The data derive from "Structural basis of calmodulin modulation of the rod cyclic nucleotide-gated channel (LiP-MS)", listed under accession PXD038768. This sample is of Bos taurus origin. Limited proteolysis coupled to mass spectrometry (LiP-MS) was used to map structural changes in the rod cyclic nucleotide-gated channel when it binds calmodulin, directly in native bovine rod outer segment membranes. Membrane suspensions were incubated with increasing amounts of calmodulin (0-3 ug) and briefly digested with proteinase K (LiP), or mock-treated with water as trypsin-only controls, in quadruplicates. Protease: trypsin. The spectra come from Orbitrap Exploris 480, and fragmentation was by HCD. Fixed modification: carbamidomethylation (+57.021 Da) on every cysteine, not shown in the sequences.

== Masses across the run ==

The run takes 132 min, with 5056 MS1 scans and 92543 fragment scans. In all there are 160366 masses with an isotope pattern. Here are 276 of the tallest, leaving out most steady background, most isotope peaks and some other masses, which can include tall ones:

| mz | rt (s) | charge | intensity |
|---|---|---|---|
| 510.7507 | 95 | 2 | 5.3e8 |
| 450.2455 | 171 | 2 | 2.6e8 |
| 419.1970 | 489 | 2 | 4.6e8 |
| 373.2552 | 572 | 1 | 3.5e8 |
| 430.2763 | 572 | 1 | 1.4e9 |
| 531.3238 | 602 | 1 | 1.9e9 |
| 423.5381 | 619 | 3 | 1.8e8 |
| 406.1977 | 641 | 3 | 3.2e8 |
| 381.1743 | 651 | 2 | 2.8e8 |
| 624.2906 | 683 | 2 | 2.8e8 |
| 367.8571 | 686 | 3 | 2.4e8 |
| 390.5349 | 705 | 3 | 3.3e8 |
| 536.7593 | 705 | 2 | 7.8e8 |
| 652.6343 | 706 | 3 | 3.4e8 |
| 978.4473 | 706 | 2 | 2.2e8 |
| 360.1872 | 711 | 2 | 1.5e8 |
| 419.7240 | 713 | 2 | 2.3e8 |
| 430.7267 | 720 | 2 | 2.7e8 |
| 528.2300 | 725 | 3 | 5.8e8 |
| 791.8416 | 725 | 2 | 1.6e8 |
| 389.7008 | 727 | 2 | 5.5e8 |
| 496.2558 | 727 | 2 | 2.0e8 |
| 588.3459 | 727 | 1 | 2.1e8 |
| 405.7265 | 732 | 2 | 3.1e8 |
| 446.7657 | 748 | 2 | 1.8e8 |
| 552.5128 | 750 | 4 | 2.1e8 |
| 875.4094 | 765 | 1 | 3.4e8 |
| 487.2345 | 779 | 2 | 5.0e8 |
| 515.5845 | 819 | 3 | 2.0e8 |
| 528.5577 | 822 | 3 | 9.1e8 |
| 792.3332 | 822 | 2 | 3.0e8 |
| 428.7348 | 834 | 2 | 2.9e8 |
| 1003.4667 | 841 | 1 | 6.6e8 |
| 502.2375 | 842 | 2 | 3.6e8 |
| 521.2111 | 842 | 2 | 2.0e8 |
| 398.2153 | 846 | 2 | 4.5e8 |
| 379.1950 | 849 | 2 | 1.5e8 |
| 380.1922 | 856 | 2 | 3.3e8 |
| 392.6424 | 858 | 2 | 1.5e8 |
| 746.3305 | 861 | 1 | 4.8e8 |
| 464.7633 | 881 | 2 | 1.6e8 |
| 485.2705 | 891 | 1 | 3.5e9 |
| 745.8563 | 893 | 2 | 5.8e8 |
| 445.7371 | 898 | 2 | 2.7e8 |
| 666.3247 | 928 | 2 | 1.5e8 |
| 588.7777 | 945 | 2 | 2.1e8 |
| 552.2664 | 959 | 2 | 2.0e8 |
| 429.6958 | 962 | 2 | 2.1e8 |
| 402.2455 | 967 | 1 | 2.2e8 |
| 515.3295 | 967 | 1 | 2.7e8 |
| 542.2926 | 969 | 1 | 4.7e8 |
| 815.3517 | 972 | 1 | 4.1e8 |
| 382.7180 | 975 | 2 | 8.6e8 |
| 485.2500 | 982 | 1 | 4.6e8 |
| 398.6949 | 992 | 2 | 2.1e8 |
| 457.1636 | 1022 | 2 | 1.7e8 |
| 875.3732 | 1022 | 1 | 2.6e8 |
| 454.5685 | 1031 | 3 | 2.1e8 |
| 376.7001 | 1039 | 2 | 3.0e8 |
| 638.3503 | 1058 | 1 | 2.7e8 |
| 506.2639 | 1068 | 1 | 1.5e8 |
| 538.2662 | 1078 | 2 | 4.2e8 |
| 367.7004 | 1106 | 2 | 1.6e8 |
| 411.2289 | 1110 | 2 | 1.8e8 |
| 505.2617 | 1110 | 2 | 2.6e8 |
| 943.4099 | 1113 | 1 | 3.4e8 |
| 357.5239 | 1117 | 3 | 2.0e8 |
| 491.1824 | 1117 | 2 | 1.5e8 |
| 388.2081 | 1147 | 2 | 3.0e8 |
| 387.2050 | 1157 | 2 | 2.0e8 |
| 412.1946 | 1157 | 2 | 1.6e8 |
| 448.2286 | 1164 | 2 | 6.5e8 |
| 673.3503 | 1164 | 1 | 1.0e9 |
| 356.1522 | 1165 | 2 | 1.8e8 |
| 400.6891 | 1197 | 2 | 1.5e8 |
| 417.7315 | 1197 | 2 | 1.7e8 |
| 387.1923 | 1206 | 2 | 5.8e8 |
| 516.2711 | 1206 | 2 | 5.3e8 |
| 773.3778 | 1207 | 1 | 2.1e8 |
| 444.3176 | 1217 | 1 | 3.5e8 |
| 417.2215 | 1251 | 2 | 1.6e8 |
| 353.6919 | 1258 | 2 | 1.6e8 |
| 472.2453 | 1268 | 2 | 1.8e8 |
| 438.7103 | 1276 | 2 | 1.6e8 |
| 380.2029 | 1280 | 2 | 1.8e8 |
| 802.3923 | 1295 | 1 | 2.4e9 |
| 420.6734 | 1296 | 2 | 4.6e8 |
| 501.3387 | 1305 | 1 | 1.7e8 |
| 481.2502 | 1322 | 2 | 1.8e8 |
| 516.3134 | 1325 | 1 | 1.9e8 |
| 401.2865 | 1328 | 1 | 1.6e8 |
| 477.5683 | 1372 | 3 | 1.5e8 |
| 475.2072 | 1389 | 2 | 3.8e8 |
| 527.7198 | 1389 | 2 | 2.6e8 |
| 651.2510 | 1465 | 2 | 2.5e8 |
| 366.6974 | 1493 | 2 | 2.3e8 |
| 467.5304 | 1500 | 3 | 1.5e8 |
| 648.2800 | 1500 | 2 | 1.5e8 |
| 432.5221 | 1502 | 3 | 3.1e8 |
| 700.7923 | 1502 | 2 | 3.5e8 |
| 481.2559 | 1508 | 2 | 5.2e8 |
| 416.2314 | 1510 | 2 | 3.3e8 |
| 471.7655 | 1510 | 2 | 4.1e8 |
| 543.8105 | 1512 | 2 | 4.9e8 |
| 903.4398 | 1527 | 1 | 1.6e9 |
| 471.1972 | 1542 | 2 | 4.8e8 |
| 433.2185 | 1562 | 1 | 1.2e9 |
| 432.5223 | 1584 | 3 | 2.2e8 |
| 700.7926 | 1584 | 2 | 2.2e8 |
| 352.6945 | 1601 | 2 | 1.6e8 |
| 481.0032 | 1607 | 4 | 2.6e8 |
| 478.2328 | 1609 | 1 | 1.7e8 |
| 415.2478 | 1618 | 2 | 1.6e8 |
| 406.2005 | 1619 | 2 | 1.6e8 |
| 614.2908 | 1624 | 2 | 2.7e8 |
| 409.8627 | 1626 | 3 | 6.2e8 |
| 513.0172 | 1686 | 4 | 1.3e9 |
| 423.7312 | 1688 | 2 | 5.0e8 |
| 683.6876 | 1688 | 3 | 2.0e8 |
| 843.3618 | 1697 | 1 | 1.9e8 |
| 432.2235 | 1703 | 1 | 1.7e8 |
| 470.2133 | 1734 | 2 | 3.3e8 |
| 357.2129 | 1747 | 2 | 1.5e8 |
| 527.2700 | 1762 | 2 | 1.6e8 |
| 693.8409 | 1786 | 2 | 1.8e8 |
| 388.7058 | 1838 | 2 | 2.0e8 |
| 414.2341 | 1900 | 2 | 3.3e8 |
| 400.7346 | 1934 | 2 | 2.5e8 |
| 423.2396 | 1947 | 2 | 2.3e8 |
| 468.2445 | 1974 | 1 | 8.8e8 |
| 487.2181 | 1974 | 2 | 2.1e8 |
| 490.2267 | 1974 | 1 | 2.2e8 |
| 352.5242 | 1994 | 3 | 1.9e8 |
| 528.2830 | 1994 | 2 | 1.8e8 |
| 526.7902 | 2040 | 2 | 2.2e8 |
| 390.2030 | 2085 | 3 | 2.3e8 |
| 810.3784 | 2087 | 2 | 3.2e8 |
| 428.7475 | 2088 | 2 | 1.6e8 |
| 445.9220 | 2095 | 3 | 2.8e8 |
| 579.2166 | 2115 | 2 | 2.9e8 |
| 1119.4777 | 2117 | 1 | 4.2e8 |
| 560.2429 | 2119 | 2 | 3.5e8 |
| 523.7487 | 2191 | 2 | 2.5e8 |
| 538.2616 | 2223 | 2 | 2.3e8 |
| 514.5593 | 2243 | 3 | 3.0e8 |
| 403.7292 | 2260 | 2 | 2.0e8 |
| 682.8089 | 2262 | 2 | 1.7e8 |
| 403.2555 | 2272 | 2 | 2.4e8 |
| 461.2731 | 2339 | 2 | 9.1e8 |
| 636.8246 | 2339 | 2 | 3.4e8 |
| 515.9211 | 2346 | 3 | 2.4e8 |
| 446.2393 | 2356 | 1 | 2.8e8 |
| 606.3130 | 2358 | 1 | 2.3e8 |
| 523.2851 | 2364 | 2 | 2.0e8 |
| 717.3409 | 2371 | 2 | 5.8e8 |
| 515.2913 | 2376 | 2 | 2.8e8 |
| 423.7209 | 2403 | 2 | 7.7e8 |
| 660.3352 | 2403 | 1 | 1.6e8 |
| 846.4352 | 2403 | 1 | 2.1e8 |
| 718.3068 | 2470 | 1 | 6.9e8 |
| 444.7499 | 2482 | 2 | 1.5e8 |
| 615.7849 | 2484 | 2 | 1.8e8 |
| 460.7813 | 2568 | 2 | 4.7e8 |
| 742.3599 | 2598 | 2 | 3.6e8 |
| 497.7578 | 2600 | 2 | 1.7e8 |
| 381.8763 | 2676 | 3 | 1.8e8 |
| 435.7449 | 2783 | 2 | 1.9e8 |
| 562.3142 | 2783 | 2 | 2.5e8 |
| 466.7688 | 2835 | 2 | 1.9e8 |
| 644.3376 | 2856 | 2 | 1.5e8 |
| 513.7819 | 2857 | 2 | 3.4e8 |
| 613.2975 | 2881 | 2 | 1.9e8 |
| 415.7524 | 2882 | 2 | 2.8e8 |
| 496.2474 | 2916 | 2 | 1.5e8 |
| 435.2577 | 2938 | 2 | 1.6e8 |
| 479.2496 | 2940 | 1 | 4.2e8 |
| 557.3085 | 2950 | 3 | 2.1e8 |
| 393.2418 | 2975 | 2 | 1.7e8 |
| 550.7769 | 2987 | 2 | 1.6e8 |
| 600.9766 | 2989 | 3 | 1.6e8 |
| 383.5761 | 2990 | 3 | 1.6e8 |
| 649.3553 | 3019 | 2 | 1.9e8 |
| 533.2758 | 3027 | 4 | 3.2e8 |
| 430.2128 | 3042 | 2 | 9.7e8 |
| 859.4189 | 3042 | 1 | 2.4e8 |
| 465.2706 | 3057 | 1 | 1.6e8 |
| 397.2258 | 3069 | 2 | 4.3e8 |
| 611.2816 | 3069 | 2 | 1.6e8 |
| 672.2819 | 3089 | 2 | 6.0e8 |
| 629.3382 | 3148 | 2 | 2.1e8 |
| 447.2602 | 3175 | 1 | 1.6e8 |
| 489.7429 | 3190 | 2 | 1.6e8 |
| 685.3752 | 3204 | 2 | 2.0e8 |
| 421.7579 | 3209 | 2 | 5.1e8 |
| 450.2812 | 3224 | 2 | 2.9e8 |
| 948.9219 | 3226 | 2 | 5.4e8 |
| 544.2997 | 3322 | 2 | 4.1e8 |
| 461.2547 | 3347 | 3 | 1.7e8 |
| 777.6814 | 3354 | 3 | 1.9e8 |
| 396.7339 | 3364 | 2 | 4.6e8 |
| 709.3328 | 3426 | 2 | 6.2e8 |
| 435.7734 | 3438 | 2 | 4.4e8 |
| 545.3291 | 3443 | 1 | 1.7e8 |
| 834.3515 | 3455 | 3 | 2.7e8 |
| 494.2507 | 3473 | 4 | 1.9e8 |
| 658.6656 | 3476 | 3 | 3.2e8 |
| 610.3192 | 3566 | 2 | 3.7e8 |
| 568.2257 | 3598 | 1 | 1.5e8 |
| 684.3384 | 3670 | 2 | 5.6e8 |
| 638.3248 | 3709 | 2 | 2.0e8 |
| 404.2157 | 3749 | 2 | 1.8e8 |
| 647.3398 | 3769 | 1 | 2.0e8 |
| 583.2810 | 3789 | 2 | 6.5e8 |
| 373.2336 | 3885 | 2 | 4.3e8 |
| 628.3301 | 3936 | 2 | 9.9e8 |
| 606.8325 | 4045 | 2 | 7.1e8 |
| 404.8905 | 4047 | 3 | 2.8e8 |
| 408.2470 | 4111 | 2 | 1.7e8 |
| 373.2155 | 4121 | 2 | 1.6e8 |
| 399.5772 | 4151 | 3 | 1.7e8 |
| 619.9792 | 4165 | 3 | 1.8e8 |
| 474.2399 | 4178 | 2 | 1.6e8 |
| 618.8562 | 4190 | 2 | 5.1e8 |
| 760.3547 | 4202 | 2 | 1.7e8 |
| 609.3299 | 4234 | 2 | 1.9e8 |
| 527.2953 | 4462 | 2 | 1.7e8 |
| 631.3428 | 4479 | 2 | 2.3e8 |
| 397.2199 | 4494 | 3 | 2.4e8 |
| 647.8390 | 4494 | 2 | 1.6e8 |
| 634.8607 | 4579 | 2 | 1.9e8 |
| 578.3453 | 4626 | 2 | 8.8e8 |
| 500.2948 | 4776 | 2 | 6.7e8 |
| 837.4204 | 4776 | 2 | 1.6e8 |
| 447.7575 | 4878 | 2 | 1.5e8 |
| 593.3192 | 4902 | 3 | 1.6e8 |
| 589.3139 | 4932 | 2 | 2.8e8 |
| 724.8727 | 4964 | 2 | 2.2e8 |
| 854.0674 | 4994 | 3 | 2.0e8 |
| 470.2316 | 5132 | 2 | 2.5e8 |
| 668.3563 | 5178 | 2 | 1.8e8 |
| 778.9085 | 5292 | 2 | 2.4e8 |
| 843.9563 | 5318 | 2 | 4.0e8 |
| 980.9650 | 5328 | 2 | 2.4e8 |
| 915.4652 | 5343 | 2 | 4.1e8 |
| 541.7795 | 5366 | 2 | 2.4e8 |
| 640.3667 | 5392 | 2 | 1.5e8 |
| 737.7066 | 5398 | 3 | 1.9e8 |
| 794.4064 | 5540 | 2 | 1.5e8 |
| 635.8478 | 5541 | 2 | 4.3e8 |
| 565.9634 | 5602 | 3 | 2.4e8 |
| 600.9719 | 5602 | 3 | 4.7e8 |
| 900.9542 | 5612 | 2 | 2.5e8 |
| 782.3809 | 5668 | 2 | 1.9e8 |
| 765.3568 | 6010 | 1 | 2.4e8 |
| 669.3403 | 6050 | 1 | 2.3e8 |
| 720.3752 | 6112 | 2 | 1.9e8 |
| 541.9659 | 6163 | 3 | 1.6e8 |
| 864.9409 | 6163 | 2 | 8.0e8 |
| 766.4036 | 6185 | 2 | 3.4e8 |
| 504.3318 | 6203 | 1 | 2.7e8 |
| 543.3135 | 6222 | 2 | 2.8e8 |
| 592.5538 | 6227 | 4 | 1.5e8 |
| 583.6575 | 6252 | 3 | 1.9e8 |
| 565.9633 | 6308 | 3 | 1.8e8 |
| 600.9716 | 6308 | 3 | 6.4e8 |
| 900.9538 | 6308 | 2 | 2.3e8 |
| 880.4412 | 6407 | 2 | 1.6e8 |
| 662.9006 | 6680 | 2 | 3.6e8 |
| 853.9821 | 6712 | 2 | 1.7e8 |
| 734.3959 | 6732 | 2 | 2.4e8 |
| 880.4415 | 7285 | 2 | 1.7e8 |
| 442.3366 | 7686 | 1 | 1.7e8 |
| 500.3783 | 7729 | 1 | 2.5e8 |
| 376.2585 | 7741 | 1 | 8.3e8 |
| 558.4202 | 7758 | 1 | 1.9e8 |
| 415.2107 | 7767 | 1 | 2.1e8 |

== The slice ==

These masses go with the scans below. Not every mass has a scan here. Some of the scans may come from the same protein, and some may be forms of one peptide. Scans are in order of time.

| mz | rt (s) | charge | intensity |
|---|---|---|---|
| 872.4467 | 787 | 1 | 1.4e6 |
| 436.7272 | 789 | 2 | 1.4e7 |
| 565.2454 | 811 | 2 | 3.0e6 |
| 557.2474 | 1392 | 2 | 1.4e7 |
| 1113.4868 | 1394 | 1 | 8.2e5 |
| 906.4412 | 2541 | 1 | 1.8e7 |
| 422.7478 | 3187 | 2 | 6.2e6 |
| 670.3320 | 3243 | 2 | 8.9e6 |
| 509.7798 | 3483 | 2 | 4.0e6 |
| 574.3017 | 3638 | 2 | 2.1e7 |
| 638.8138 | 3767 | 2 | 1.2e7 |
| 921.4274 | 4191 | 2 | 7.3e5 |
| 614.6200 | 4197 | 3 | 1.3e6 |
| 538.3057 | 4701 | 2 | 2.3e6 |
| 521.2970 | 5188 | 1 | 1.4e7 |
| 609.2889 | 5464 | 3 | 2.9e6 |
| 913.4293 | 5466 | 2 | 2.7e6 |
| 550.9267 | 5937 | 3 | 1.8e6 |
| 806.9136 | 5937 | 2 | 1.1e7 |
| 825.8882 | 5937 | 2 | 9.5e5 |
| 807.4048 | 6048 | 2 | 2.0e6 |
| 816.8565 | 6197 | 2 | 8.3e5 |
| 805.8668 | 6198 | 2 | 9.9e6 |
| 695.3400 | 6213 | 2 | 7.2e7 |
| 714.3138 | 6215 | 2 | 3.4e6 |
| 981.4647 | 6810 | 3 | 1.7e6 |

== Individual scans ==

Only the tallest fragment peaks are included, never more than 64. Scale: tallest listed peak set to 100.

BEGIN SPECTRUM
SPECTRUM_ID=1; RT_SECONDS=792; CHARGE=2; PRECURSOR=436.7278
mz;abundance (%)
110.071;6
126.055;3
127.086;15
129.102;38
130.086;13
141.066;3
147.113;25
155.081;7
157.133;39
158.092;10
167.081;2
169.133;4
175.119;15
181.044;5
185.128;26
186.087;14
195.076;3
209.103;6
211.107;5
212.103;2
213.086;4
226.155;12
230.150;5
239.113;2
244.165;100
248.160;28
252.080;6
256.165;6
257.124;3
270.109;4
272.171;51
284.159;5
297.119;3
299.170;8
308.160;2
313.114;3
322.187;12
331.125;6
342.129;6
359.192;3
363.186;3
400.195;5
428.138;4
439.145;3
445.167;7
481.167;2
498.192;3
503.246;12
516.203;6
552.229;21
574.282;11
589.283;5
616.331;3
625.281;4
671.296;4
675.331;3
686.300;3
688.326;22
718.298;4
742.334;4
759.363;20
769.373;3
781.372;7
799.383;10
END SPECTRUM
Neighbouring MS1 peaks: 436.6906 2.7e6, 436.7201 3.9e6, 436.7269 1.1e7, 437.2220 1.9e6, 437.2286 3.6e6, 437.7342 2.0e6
Possible sequences:
1. IANAGSDPK | 0.99
Marked peaks: 244.17: y2 | 157.13: a2 | 129.10: y1-H2O | 185.13: b2 | 147.11: y1 | 688.33: y7 | 759.36: y8 | 186.09: int. AN | 130.09: y1-NH3 | 226.16: y2-H2O | 503.25: y5 | 574.28: y6 | 158.09: int. AN-CO | 299.17: b3 | 331.13: int. AGSD | 213.09: int. DP | 742.33: y8-NH3 | 671.30: y7-NH3 | 257.12: int. ANA | 359.19: y3

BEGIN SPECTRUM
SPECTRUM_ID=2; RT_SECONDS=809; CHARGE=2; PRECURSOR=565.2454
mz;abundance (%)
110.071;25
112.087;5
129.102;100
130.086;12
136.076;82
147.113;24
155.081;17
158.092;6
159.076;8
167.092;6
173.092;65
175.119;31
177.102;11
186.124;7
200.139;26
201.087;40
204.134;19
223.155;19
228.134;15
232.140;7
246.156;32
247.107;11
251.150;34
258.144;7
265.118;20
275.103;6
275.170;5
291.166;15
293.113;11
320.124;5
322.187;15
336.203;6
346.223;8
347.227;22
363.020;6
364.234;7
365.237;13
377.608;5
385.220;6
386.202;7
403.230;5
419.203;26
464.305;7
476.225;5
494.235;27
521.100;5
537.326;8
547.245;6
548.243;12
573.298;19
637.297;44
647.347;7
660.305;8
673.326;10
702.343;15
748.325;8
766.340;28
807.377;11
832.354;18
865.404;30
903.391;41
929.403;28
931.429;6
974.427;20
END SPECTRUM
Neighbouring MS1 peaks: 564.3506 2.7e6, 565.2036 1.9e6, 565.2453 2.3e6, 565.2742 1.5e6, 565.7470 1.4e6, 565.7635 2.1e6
Possible sequences:
1. AEYESM[+15.9949]QQK | 0.99
Marked peaks: 129.10: y1-H2O | 136.08: imm Y | 173.09: a2 | 637.30: y5 | 201.09: b2 | 865.40: y7-CH4SO | 929.40: y7 | 766.34: y6 | 147.11: y1 | 573.30: y5-CH4SO | 702.34: y6-CH4SO | 130.09: y1-NH3 | 748.33: y6-H2O | 258.14: y2-NH3 | 386.20: y3-NH3 | 385.22: y3-H2O | 275.17: y2 | 403.23: y3

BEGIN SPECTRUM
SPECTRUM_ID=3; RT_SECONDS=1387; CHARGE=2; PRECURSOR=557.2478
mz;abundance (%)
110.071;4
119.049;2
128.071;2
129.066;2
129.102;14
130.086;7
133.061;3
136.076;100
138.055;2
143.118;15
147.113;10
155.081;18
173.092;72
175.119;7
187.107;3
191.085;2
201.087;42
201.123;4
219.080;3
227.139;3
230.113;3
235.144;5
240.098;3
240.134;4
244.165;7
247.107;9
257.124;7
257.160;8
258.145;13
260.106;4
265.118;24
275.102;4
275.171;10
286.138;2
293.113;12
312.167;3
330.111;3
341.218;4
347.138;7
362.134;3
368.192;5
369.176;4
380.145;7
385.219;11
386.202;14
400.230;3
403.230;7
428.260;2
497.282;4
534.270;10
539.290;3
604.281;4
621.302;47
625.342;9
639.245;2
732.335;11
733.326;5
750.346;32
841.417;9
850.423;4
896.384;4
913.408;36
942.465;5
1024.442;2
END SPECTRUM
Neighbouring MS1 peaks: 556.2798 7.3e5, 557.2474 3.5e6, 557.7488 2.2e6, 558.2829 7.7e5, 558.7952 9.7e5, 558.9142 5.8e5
Relative to scan 2, this peptide measures about 16.00 Da lighter. Recurring here: that scan's b2, y1, y2 and y3. Moved by the same mass: scan 2's y5 to 621.30, y6 to 750.35, y7 to 913.41.
Possible sequences:
1. AEYESMQQK | 0.99
Marked peaks: 136.08: imm Y | 173.09: a2 | 621.30: y5 | 201.09: b2 | 913.41: y7 | 750.35: y6 | 265.12: int. EY-CO | 129.10: y1-H2O | 386.20: y3-NH3 | 258.15: y2-NH3 | 293.11: int. EY | 385.22: y3-H2O | 732.34: y6-H2O | 275.17: y2 | 147.11: y1 | 534.27: y4 | 257.16: y2-H2O | 130.09: y1-NH3 | 347.14: int. SMQ | 403.23: y3 | 380.15: int. YES | 257.12: int. QQ | 604.28: y5-NH3 | 896.38: y7-NH3 | 275.10: int. EY-H2O | 260.11: int. MQ | 362.13: int. YES-H2O | 219.08: int. SM | 1024.44: y8-H2O | 191.09: int. SM-CO

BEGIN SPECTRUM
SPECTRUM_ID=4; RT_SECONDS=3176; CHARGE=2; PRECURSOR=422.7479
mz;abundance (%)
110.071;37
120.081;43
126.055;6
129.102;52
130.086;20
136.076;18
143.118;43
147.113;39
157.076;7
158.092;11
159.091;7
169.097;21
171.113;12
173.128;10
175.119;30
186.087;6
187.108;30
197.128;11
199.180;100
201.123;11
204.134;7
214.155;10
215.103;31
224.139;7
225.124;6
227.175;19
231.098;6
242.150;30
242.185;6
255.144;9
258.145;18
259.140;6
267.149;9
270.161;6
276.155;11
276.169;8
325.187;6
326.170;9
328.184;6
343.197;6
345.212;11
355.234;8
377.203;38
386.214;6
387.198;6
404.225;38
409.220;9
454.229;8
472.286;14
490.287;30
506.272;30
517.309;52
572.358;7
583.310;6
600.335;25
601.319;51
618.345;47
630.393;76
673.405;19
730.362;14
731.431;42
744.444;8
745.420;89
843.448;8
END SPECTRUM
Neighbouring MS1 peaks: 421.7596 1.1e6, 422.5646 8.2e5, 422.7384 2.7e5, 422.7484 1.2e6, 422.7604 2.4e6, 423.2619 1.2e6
Possible sequences:
1. VDLLQTR | 0.99
Marked peaks: 745.42: y6 | 630.39: y5 | 517.31: y4 | 404.23: y3 | 215.10: b2 | 187.11: a2 | 175.12: y1 | 158.09: y1-NH3 | 276.17: y2 | 355.23: int. LLQ | 343.20: int. LQT | 386.21: y3-H2O | 328.18: b3 | 259.14: y2-NH3 | 387.20: y3-NH3 | 325.19: int. LQT-H2O

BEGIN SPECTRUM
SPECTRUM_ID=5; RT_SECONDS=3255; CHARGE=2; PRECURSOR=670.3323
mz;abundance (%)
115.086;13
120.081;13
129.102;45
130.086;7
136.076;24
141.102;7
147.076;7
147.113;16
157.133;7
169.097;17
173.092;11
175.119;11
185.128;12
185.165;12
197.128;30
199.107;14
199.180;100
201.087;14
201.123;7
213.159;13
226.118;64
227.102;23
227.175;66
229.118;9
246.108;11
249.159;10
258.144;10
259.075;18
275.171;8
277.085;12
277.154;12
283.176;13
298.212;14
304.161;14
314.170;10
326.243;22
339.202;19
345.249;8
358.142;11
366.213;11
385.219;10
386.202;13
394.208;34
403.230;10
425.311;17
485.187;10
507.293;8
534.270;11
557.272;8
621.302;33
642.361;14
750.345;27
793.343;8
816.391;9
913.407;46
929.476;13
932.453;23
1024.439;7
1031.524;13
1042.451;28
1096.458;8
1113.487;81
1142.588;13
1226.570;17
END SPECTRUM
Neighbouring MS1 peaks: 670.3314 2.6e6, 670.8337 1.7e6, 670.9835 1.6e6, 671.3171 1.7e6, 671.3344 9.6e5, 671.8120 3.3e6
Relative to scan 3, this peptide measures about 226.17 Da heavier. Recurring here: scan 3's y1, y2, y3, y4, y5, y6 and y7.
Possible sequences:
1. ILAEYESMQQK | 0.99
Marked peaks: 199.18: a2 | 1113.49: y9 | 227.18: b2 | 913.41: y7 | 129.10: y1-H2O | 621.30: y5 | 1042.45: y8 | 750.35: y6 | 136.08: imm Y | 1226.57: y10 | 147.11: y1 | 201.09: int. AE | 298.21: b3 | 386.20: y3-NH3 | 185.13: int. LA | 173.09: int. AE-CO | 534.27: y4 | 403.23: y3 | 385.22: y3-H2O | 258.14: y2-NH3 | 314.17: int. LAE | 275.17: y2 | 1096.46: y9-NH3 | 157.13: int. LA-CO | 130.09: y1-NH3 | 1024.44: y8-H2O

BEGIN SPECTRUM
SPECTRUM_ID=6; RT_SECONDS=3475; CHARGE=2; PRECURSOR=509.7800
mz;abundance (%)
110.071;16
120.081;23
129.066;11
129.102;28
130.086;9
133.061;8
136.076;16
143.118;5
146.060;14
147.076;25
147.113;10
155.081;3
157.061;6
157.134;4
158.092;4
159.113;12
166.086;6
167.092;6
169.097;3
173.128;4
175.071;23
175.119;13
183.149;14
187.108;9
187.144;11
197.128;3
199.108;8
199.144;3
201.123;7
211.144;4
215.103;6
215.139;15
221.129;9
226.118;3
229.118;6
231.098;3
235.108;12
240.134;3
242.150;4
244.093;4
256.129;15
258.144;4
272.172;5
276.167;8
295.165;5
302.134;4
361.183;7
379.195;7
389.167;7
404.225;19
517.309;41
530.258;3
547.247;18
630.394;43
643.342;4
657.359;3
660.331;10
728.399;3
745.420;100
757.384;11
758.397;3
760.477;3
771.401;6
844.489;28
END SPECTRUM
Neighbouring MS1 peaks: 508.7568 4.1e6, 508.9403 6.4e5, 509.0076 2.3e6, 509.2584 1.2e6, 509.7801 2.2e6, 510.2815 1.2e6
Against scan 4, the neutral mass is about 174.06 Da heavier. Shared peaks include scan 4's y1, y2, y3, y4, y5 and y6. Moved by the same mass: scan 4's b2 to 389.17 (b4 here).
Possible sequences:
1. SSVDLLQTR | 0.99
Marked peaks: 745.42: y6 | 630.39: y5 | 517.31: y4 | 844.49: y7 | 147.08: a2 | 175.07: b2 | 404.23: y3 | 256.13: b3-H2O | 175.12: y1 | 159.11: int. SV-CO | 187.11: int. SV | 276.17: y2 | 389.17: b4 | 201.12: int. DL-CO | 215.10: int. VD | 229.12: int. DL | 157.06: b2-H2O | 242.15: int. LQ | 302.13: int. SVD | 158.09: y1-NH3 | 728.40: y6-NH3 | 169.10: int. SV-H2O

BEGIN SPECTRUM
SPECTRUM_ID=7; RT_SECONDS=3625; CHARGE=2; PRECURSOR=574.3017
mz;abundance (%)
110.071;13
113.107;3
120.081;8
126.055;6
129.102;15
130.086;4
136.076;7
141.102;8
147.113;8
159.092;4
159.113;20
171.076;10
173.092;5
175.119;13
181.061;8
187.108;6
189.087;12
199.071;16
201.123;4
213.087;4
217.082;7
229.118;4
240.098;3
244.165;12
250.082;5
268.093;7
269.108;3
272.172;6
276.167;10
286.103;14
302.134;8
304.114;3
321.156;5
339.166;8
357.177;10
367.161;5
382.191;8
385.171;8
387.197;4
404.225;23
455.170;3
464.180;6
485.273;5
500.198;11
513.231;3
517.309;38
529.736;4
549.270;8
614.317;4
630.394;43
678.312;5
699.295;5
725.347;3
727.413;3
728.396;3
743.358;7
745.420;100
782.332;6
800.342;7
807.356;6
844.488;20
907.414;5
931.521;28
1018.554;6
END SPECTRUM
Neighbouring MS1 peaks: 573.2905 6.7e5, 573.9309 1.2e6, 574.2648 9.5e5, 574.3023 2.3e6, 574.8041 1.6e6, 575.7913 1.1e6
Compared with scan 6, this peptide measures about 129.04 Da heavier. Recurring here: scan 6's y1, y2, y3, y4, y5, y6 and y7. Moved by the same mass: that scan's b2 to 304.11 (b3 here).
Possible sequences:
1. ESSVDLLQTR | 0.99
Marked peaks: 745.42: y6 | 630.39: y5 | 517.31: y4 | 931.52: y8 | 404.23: y3 | 844.49: y7 | 159.11: int. SV-CO | 199.07: b2-H2O | 286.10: b3-H2O | 175.12: y1 | 189.09: a2 | 500.20: b5-H2O | 276.17: y2 | 385.17: b4-H2O | 302.13: int. SVD | 217.08: b2 | 187.11: int. SV | 1018.55: y9 | 201.12: int. DL-CO | 229.12: int. DL | 387.20: y3-NH3 | 304.11: b3 | 728.40: y6-NH3 | 727.41: y6-H2O

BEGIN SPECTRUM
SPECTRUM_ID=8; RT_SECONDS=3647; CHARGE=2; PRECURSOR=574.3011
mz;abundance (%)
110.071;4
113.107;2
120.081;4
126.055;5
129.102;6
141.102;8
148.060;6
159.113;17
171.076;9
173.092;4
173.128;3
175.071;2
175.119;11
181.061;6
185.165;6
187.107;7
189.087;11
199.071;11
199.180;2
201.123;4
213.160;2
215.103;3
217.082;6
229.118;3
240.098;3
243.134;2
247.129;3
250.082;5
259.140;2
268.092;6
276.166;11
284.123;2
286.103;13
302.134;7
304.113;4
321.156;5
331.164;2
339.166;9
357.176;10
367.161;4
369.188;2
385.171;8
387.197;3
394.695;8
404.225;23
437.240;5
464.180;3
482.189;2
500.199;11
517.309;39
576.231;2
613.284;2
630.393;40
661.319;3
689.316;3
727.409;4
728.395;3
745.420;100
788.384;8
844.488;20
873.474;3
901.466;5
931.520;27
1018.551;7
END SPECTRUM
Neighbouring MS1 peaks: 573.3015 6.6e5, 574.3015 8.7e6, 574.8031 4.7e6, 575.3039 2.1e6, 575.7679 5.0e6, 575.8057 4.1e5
Same precursor as scan 7 and at about the same time. Recurring here: that scan's y2, y3, y4, y5, y6, y7, y8 and y9.
Possible sequences:
1. ESSVDLLQTR | 0.99
Marked peaks: 745.42: y6 | 630.39: y5 | 517.31: y4 | 931.52: y8 | 404.23: y3 | 844.49: y7 | 159.11: int. SV-CO | 286.10: b3-H2O | 199.07: b2-H2O | 500.20: b5-H2O | 175.12: y1 | 189.09: a2 | 276.17: y2 | 385.17: b4-H2O | 302.13: int. SVD | 187.11: int. SV | 1018.55: y9 | 217.08: b2 | 304.11: b3 | 201.12: int. DL-CO | 727.41: y6-H2O | 387.20: y3-NH3 | 728.40: y6-NH3 | 215.10: int. VD | 229.12: int. DL | 259.14: y2-NH3 | 284.12: int. SVD-H2O | 175.07: int. SS | 613.28: b6-H2O

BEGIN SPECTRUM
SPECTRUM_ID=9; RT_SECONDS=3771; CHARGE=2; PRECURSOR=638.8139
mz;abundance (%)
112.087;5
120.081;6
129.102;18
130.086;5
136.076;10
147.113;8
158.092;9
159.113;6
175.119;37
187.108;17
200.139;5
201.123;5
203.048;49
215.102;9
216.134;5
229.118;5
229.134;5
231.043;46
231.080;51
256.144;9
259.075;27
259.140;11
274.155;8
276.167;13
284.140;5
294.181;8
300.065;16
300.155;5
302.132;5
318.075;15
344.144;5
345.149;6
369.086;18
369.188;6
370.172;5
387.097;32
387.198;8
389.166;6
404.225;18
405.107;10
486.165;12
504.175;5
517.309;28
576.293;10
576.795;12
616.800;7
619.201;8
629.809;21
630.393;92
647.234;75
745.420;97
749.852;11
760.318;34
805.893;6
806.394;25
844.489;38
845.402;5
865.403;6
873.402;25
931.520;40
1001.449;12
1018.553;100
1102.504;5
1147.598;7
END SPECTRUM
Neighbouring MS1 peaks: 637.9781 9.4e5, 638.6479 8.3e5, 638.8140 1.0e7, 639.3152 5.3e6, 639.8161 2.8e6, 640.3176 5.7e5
Against scan 7, the neutral mass is about 129.02 Da heavier. Recurring here: that scan's y2, y3, y4, y5, y6, y7, y8 and y9.
Possible sequences:
1. M[+15.9949]E[-18.0106]SSVDLLQTR | 0.90
Marked peaks: 1018.55: y9 | 745.42: y6 | 630.39: y5 | 647.23: b6 | 231.08: a2 | 931.52: y8 | 844.49: y7 | 175.12: y1 | 760.32: b7 | 517.31: y4 | 259.08: b2 | 873.40: b8 | 629.81: precursor-H2O(2+) | 404.23: y3 | 187.11: int. SV | 276.17: y2 | 259.14: y2-NH3 | 215.10: int. VD | 158.09: y1-NH3 | 387.20: y3-NH3 | 159.11: int. SV-CO | 389.17: int. SSVD | 1102.50: b10 | 201.12: int. DL-CO | 112.09: imm R-NH3 | 845.40: a8 | 229.12: int. DL | 302.13: int. SVD

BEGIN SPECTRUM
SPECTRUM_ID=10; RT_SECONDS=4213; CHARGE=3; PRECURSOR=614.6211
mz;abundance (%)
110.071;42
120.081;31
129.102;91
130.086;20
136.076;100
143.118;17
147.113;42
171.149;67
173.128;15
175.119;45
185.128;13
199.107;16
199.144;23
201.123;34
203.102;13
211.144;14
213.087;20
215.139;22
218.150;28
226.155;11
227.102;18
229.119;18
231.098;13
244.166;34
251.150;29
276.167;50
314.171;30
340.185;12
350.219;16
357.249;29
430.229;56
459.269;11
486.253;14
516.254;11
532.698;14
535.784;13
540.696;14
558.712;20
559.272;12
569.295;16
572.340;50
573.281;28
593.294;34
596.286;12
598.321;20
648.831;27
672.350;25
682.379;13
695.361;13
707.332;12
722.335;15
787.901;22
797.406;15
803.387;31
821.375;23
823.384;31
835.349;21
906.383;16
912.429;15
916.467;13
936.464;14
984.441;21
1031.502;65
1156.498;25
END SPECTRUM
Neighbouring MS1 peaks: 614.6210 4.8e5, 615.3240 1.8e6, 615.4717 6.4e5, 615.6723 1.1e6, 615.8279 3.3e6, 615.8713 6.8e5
Possible sequences:
1. SKDDLM[+15.9949]EALTEYPDAK | 0.99
Marked peaks: 136.08: imm Y | 129.10: y1-H2O | 430.23: y4 | 147.11: y1 | 593.29: y5 | 201.12: y2-NH3 | 823.38: y7 | 314.17: int. EAL | 218.15: y2 | 835.35: b7 | 130.09: y1-NH3 | 906.38: b8 | 199.11: b2-NH3 | 722.34: y6 | 936.46: y8 | 559.27: b5

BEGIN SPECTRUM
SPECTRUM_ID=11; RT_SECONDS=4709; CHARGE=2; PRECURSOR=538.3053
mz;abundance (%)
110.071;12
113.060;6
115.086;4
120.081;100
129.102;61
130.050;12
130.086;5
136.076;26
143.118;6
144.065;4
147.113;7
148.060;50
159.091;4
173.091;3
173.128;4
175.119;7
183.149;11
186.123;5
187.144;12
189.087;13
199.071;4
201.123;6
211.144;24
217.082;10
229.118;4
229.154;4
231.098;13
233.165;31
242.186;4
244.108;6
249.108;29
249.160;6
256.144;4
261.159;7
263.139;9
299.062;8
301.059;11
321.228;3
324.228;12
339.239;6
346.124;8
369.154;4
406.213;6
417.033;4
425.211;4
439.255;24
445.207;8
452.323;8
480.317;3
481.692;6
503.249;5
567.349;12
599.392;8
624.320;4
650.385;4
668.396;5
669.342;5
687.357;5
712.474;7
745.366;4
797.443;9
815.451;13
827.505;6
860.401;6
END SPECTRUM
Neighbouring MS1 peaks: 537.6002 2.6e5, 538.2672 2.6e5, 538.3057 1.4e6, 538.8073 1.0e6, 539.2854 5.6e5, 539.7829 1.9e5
Possible sequences:
1. FLKPLIDTE | 0.99
Marked peaks: 120.08: imm F | 148.06: y1 | 233.17: a2 | 249.11: y2 | 211.14: int. PL | 439.26: int. PLID | 189.09: int. DT-CO | 231.10: y2-H2O | 815.45: y7 | 130.05: y1-H2O | 324.23: int. PLI | 183.15: int. PL-CO | 217.08: int. DT | 797.44: y7-H2O | 346.12: y3-H2O | 452.32: int. LKPL | 599.39: b5 | 712.47: b6 | 261.16: b2 | 827.51: b7 | 201.12: int. ID-CO | 339.24: int. LKP | 669.34: y6-H2O | 687.36: y6 | 199.07: int. DT-H2O | 242.19: int. LK | 229.12: int. ID

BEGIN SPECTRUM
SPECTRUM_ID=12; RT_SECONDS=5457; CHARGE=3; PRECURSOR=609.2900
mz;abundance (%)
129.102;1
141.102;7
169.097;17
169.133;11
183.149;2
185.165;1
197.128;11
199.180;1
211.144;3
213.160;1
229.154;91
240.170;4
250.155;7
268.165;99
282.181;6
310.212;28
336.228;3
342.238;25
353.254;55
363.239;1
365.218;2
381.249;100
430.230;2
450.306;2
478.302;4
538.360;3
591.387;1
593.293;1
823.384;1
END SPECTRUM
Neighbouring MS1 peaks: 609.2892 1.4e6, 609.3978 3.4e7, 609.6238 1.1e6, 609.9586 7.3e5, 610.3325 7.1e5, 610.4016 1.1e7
Relative to scan 10, the neutral mass is about 15.99 Da lighter. The peaks in common include scan 10's y4, y5 and y7.
Possible sequences:
1. SKDDLMEALTEYPDAK | 0.60
Marked peaks: 430.23: y4 | 129.10: y1-H2O | 823.38: y7 | 593.29: y5

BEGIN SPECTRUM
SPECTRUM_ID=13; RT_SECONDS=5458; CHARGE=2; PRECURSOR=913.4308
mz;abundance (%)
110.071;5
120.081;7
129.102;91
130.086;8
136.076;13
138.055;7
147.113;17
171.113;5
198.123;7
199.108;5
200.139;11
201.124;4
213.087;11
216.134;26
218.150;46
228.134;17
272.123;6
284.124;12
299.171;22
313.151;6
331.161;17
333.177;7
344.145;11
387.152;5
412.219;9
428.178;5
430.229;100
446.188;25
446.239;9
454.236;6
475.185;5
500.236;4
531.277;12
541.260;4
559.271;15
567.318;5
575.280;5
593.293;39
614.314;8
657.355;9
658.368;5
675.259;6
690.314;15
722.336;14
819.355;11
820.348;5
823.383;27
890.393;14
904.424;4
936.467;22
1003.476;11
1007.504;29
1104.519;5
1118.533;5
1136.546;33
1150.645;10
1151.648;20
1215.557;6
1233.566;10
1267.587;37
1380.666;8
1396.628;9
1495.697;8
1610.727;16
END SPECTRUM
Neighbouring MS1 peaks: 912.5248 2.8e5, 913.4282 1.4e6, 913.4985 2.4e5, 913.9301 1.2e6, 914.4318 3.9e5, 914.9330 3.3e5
Relative to scan 10, this peptide measures about 15.99 Da lighter. Recurring here: scan 10's b5, y1, y2, y4, y5, y6, y7 and y8. Moved by the same mass: scan 10's b7 to 819.36, b8 to 890.39.
Possible sequences:
1. SKDDLMEALTEYPDAK | 0.99
Marked peaks: 430.23: y4 | 129.10: y1-H2O | 218.15: y2 | 593.29: y5 | 1267.59: y11 | 1136.55: y10 | 1007.50: y9 | 823.38: y7 | 216.13: b2 | 446.19: b4 | 936.47: y8 | 331.16: b3 | 147.11: y1 | 1610.73: y14 | 559.27: b5 | 690.31: b6 | 722.34: y6 | 890.39: b8 | 136.08: imm Y | 531.28: a5 | 284.12: int. PDA | 1003.48: b9 | 213.09: int. PD | 200.14: y2-H2O | 344.15: int. DDL | 819.36: b7 | 1233.57: b11 | 1396.63: b12 | 412.22: y4-H2O | 1380.67: y12 | 130.09: y1-NH3 | 1495.70: y13 | 333.18: y3 | 198.12: b2-H2O | 1215.56: b11-H2O | 313.15: b3-H2O | 575.28: y5-H2O | 428.18: b4-H2O | 199.11: b2-NH3 | 1118.53: y10-H2O | 1104.52: b10 | 475.19: int. DDLM | 904.42: precursor-H2O(2+) | 201.12: y2-NH3 | 541.26: b5-H2O

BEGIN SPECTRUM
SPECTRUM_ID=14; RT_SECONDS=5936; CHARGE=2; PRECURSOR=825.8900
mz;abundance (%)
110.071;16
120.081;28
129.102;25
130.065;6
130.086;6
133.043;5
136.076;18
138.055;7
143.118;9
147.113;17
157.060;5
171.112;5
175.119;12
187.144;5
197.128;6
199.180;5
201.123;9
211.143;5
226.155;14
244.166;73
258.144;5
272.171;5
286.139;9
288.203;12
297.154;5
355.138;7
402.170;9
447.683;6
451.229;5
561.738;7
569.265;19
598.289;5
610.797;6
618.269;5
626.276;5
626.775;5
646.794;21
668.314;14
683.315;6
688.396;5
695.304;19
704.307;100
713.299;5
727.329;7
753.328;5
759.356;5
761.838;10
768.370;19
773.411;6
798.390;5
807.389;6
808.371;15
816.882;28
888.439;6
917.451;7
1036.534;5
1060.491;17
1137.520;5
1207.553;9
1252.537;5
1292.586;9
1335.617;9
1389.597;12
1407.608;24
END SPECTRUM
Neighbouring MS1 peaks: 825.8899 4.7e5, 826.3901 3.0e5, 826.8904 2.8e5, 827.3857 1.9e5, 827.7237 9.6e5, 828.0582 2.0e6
Possible sequences: unidentified

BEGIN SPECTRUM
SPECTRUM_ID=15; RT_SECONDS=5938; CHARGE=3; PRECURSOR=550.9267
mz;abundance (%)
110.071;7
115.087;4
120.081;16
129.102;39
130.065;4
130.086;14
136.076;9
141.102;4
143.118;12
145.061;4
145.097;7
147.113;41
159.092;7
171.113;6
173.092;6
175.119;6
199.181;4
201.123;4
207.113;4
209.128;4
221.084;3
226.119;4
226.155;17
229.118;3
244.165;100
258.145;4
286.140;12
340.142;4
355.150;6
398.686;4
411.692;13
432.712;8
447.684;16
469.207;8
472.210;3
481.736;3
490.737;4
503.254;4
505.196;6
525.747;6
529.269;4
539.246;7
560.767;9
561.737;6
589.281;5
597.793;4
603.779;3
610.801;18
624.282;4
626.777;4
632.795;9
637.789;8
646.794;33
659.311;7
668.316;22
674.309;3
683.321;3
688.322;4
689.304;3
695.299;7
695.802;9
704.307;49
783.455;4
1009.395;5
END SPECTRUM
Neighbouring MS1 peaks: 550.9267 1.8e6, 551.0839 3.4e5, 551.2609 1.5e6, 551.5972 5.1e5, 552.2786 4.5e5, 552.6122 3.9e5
Possible sequences:
1. DGLLDINIANAGSDPK + a calcium ion in place of two protons (+37.947 Da) (site open) | 0.40
Marked peaks: 244.17: y2 | 147.11: y1 | 129.10: y1-H2O | 226.16: y2-H2O | 130.09: y1-NH3 | 286.14: b3 | 688.32: y7 | 258.15: a3 | 626.78: y12(2+) | 145.06: a2 | 683.32: y13(2+) | 674.31: y13-H2O(2+)

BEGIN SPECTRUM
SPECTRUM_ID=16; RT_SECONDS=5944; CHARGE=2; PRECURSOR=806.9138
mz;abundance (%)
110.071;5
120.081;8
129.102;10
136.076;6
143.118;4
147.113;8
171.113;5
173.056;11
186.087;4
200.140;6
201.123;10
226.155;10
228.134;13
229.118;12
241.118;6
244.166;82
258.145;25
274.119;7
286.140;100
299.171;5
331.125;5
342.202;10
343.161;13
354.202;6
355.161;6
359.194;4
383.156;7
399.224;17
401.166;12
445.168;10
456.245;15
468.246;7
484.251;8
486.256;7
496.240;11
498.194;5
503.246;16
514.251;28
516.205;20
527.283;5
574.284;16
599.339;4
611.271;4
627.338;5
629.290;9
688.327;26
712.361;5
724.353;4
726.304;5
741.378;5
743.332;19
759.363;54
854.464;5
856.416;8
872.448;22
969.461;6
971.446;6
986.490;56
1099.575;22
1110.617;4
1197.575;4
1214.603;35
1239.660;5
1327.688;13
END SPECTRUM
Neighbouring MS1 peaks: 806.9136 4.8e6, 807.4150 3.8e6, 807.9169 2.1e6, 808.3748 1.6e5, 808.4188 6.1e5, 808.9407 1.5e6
Compared with scan 1, this peptide measures about 740.37 Da heavier. The peaks in common include that scan's y1, y2, y3, y5, y6, y7 and y8.
Possible sequences:
1. DGLLDINIANAGSDPK | 0.99
Marked peaks: 286.14: b3 | 244.17: y2 | 986.49: y10 | 759.36: y8 | 1214.60: y12 | 514.25: b5 | 688.33: y7 | 258.15: a3 | 872.45: y9 | 1099.58: y11 | 399.22: b4 | 574.28: y6 | 503.25: y5 | 456.25: int. LDIN | 343.16: int. DIN | 1327.69: y13 | 228.13: int. IN | 229.12: int. LD | 496.24: b5-H2O | 173.06: b2 | 226.16: y2-H2O | 129.10: y1-H2O | 201.12: int. LD-CO | 342.20: int. LLD | 147.11: y1 | 486.26: a5 | 200.14: int. IN-CO | 969.46: y10-NH3 | 331.13: int. AGSD | 741.38: b7 | 627.34: b6 | 299.17: int. NIA | 854.46: b8 | 171.11: int. GL | 186.09: int. AN | 599.34: a6 | 359.19: y3 | 1197.58: y12-NH3 | 724.35: b7-NH3 | 143.12: int. GL-CO

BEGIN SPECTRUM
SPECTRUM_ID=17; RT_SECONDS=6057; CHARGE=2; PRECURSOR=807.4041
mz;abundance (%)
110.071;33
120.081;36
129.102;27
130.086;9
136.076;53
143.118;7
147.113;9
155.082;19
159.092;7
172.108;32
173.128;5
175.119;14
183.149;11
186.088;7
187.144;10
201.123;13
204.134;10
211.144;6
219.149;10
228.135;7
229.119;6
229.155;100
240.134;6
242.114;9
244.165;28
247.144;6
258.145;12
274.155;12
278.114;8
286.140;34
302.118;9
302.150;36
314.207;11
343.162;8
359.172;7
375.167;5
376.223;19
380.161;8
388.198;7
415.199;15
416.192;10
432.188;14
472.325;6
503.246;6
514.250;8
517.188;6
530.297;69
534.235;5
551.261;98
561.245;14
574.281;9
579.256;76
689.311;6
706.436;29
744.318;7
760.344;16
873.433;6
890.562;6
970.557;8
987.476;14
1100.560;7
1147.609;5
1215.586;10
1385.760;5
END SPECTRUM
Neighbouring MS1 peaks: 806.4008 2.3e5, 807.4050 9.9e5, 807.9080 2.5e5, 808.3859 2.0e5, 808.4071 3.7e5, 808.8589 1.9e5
Compared with scan 16, the neutral mass is about 0.98 Da heavier. Shared peaks include that scan's b3, b5, y1, y2, y5 and y6. Shifted by that mass: that scan's y7 to 689.31, y8 to 760.34, y9 to 873.43, y10 to 987.48, y11 to 1100.56.
Possible sequences:
1. DGLLDINIAN[+0.9840]AGSDPK | 0.98
Marked peaks: 286.14: b3 | 244.17: y2 | 129.10: y1-H2O | 760.34: y8 | 987.48: y10 | 258.15: a3 | 1215.59: y12 | 130.09: y1-NH3 | 574.28: y6 | 147.11: y1 | 514.25: b5 | 1100.56: y11 | 689.31: y7 | 873.43: y9 | 503.25: y5

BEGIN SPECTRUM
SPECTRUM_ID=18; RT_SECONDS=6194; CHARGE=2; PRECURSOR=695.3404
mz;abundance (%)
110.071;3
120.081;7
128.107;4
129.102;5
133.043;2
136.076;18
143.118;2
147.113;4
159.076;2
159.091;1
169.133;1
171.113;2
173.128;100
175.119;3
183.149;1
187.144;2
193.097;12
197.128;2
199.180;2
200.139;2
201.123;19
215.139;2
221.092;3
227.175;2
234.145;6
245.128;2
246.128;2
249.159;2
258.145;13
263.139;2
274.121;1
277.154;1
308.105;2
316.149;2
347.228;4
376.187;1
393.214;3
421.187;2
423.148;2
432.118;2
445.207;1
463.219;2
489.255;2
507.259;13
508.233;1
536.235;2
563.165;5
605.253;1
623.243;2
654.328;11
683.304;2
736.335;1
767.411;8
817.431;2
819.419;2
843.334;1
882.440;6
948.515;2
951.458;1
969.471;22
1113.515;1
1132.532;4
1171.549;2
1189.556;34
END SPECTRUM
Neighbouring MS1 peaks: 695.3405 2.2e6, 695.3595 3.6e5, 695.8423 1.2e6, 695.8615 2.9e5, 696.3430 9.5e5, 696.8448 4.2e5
Possible sequences:
1. SIGYSDLFCLSK | 0.95
2. SLGYSDLFCLSK | 0.05
Marked peaks (best match): 173.13: a2 | 1189.56: y10 | 969.47: y8 | 201.12: b2 | 136.08: imm Y | 507.26: y4 | 258.15: b3 | 193.10: int. GY-CO | 654.33: y5 | 767.41: y6 | 120.08: imm F | 234.15: y2 | 882.44: y7 | 129.10: y1-H2O | 1132.53: y9 | 147.11: y1 | 347.23: y3 | 221.09: int. GY | 1171.55: y10-H2O | 421.19: int. LFC | 308.11: int. FC | 143.12: int. IG-CO | 316.15: int. SDL | 423.15: int. GYSD | 463.22: int. SDLF | 171.11: int. IG | 133.04: imm C(cam) | 246.13: int. CL-CO | 376.19: int. DLF | 951.46: y8-H2O | 274.12: int. CL | 605.25: b6-H2O

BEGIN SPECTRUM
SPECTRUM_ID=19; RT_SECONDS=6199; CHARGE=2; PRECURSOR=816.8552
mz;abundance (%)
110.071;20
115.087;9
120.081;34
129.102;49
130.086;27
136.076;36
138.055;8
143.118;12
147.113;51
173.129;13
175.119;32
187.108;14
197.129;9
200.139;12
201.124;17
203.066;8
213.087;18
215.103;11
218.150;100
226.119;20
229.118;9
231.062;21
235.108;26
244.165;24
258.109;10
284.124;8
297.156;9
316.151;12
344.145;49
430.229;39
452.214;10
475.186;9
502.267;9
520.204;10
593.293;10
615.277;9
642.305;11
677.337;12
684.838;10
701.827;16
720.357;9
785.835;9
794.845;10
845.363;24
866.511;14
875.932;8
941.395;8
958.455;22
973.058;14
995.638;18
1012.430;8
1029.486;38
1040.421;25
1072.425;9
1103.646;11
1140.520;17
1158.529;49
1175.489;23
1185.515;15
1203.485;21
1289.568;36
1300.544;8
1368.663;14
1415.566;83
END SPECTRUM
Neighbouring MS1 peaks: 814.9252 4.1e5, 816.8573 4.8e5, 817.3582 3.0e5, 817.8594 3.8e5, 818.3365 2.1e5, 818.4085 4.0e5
Against scan 13, this peptide measures about 193.15 Da lighter. Shared peaks include that scan's y1, y2, y4 and y5. Shifted by that mass: that scan's b11 to 1040.42 (b9 here), b12 to 1203.49 (b10 here).
Possible sequences:
1. DDLMEALTEYPDAK + a sodium ion in place of a proton (+21.982 Da) (site open) | 0.90
Marked peaks: 218.15: y2 | 1415.57: b12 | 147.11: y1 | 129.10: y1-H2O | 344.15: b3 | 1158.53: y10 | 430.23: y4 | 1029.49: y9 | 1289.57: y11 | 136.08: imm Y | 130.09: y1-NH3 | 1040.42: b9 | 845.36: y7 | 1175.49: a10 | 958.46: y8 | 1203.49: b10 | 231.06: b2 | 213.09: int. PD | 201.12: y2-NH3 | 1140.52: y10-H2O | 701.83: y12(2+) | 316.15: a3 | 200.14: y2-H2O | 593.29: y5 | 475.19: b4 | 229.12: int. DL | 1012.43: a9 | 1300.54: b11 | 284.12: int. PDA | 203.07: a2

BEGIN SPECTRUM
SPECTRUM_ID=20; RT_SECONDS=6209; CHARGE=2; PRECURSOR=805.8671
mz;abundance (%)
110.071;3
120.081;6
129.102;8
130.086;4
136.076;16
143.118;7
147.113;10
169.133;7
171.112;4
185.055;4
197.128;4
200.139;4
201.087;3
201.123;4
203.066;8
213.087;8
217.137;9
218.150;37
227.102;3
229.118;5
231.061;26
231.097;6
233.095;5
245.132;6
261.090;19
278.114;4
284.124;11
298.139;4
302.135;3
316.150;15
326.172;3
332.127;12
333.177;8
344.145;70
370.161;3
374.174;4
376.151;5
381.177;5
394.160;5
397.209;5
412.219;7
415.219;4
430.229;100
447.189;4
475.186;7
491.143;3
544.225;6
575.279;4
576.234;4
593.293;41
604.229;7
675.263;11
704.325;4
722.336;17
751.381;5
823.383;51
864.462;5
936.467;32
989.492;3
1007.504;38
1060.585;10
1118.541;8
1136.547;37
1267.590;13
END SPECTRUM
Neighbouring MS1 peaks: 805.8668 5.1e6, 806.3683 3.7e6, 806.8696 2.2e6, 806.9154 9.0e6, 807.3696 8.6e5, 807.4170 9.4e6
Relative to scan 19, this peptide measures about 21.98 Da lighter. Recurring here: that scan's b2, b3, b4, y1, y2, y4 and y5. Shifted by that mass: scan 19's y7 to 823.38, y8 to 936.47, y9 to 1007.50, y10 to 1136.55, y11 to 1267.59.
Possible sequences:
1. DDLMEALTEYPDAK | 0.99
Marked peaks: 430.23: y4 | 344.15: b3 | 823.38: y7 | 593.29: y5 | 1007.50: y9 | 218.15: y2 | 1136.55: y10 | 936.47: y8 | 231.06: b2 | 261.09: int. ME | 722.34: y6 | 136.08: imm Y | 316.15: a3 | 1267.59: y11 | 332.13: int. MEA | 284.12: int. PDA | 675.26: b6 | 147.11: y1 | 217.14: int. LM-CO | 333.18: y3 | 213.09: int. PD | 129.10: y1-H2O | 203.07: a2 | 1118.54: y10-H2O | 412.22: y4-H2O | 604.23: b5 | 475.19: b4 | 231.10: int. TE | 245.13: int. LM | 394.16: int. TEY | 233.10: int. ME-CO | 229.12: int. DL | 376.15: int. YPD | 447.19: a4 | 200.14: y2-H2O | 575.28: y5-H2O | 704.33: y6-H2O | 374.17: int. LME | 201.12: y2-NH3 | 130.09: y1-NH3 | 415.22: int. EALT | 576.23: a5 | 201.09: int. EA | 989.49: y9-H2O

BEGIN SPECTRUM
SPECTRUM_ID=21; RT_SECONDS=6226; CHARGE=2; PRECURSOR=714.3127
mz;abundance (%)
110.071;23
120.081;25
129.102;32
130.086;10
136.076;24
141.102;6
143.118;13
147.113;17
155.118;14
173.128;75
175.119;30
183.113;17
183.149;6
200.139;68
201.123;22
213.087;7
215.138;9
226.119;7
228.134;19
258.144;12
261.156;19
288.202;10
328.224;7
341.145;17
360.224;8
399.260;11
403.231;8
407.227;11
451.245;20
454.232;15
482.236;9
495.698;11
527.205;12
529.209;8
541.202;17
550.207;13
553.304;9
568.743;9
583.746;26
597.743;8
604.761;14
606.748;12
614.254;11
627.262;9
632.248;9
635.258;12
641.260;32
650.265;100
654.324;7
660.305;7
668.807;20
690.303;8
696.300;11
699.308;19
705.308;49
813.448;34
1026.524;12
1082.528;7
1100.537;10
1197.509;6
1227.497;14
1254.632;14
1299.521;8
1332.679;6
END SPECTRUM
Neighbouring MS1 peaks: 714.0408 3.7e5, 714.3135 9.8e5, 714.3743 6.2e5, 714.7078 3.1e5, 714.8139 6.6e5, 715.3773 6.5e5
Possible sequences:
1. SIGYSDLFCLSK with a calcium ion in place of two protons (+37.947 Da) (unlocalised) | 0.40
Marked peaks: 173.13: a2 | 705.31: precursor-H2O(2+) | 129.10: y1-H2O | 120.08: imm F | 136.08: imm Y | 201.12: b2 | 183.11: b2-H2O | 147.11: y1 | 1227.50: y10 | 258.14: b3 | 495.70: y8-NH3(2+) | 614.25: y10(2+) | 130.09: y1-NH3 | 654.32: y5

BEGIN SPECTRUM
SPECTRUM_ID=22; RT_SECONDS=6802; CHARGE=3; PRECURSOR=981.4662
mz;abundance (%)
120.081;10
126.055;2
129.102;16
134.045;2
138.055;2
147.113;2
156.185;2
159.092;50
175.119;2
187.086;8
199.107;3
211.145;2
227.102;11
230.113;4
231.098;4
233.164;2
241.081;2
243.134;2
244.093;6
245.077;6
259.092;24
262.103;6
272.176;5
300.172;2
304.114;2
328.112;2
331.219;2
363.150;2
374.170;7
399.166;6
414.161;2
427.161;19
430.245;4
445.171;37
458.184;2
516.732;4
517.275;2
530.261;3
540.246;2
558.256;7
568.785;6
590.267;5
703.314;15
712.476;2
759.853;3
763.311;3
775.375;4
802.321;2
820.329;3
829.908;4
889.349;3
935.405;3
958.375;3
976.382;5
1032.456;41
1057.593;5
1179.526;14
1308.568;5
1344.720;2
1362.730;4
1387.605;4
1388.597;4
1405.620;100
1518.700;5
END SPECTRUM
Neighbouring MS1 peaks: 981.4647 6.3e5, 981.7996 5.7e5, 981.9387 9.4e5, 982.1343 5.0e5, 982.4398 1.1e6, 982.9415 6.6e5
Possible sequences:
1. FLKPLIDTEFSAIEGSGTESGPTDSTQD | 0.90
Marked peaks: 120.08: imm F | 244.09: y2-H2O | 245.08: y2-NH3 | 262.10: y2 | 1057.59: b9 | 1362.73: b12 | 763.31: y7 | 889.35: y9-H2O | 820.33: y8 | 712.48: b6 | 363.15: y3 | 233.16: a2 | 802.32: y8-H2O | 134.05: y1 | 1344.72: b12-H2O
Probable co-eluting peptide: EEWLPEFPCGNSSPWK, 2+, precursor 981.94. Ions: 147.11: y1 | 259.09: b2 | 430.25: y3 | 445.17: b3 | 517.28: y4 | 558.26: b4 | 775.38: y7 | 935.41: y8 | 1032.46: y9 | 1179.53: y10 | 1308.57: y11 | 1405.62: y12 | 1518.70: y13

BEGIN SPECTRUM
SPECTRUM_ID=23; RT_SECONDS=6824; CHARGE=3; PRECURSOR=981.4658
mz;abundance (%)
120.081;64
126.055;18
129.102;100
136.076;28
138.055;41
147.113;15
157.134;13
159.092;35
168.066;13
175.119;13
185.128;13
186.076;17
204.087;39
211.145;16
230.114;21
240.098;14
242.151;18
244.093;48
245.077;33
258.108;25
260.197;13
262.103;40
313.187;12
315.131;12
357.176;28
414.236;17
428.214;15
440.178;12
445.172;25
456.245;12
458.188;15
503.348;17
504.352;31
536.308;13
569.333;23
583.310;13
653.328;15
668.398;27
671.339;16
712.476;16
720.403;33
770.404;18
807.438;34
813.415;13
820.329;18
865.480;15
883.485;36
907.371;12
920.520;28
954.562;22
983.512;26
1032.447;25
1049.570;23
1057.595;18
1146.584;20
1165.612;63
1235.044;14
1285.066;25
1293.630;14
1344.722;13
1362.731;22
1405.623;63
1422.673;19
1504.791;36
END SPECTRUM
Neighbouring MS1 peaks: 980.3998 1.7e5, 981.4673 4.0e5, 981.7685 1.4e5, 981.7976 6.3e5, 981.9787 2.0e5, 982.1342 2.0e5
Same precursor as scan 22 and at about the same time. Recurring here: that scan's b6, b9, b12, y2 and y8.
Possible sequences:
1. FLKPLIDTEFSAIEGSGTESGPTDSTQD | 0.60
Marked peaks: 120.08: imm F | 244.09: y2-H2O | 262.10: y2 | 245.08: y2-NH3 | 1362.73: b12 | 820.33: y8 | 1057.60: b9 | 712.48: b6 | 1344.72: b12-H2O | 907.37: y9

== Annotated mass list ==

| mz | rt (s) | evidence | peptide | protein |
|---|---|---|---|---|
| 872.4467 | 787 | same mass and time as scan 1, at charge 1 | IANAGSDPK | CNGA1 |
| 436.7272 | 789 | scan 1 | IANAGSDPK | CNGA1 |
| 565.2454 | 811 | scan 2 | AEYESM[+15.9949]QQK | CNGA1 |
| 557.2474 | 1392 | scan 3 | AEYESMQQK | CNGA1 |
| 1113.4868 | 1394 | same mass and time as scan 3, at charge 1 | AEYESMQQK | CNGA1 |
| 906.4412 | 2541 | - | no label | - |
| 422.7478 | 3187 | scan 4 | VDLLQTR | CNGA1 |
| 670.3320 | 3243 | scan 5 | ILAEYESMQQK | CNGA1 |
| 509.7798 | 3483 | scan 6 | SSVDLLQTR | CNGA1 |
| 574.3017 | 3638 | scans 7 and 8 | ESSVDLLQTR | CNGA1 |
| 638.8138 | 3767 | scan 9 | M[+15.9949]E[-18.0106]SSVDLLQTR | CNGA1 |
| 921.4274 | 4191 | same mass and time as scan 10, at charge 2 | SKDDLM[+15.9949]EALTEYPDAK | CNGA1 |
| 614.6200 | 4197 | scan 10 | SKDDLM[+15.9949]EALTEYPDAK | CNGA1 |
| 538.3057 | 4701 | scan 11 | FLKPLIDTE | CNGA1 |
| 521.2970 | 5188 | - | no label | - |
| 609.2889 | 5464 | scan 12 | SKDDLMEALTEYPDAK (uncertain) | CNGA1, if the peptide is right |
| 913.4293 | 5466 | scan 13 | SKDDLMEALTEYPDAK | CNGA1 |
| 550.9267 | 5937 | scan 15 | DGLLDINIANAGSDPK + a calcium ion in place of two protons (+37.947 Da) (site open) (only a guess) | CNGA1, if the peptide is right |
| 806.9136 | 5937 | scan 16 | DGLLDINIANAGSDPK | CNGA1 |
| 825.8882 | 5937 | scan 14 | no label | - |
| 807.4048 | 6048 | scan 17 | DGLLDINIAN[+0.9840]AGSDPK | CNGA1 |
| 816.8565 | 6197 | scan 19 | DDLMEALTEYPDAK with a sodium ion in place of a proton (+21.982 Da) (unlocalised) | CNGA1 |
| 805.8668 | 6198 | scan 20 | DDLMEALTEYPDAK | CNGA1 |
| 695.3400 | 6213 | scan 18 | SIGYSDLFCLSK | CNGA1 (or a close relative) |
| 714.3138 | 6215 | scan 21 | SIGYSDLFCLSK + a calcium ion in place of two protons (+37.947 Da) (site open) (only a guess) | CNGA1 (or a close relative), if the peptide is right |
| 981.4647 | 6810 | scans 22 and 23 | FLKPLIDTEFSAIEGSGTESGPTDSTQD | CNGA1 |

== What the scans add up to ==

- Scans 1, 2, 3, 4, 5, 6, 7, 8, 9, 10, 11, 13, 16, 17, 18, 19, 20 and 22: 13 peptides of Cyclic nucleotide-gated channel alpha-1 (CNGA1, Q00194). These scans cover residues 565-590, 604-619, 628-638, 642-652 and 663-690 of its 690 residues. 1 of the peptides could also come from a close relative. Scans 12, 15, 21 and 23 may belong here too.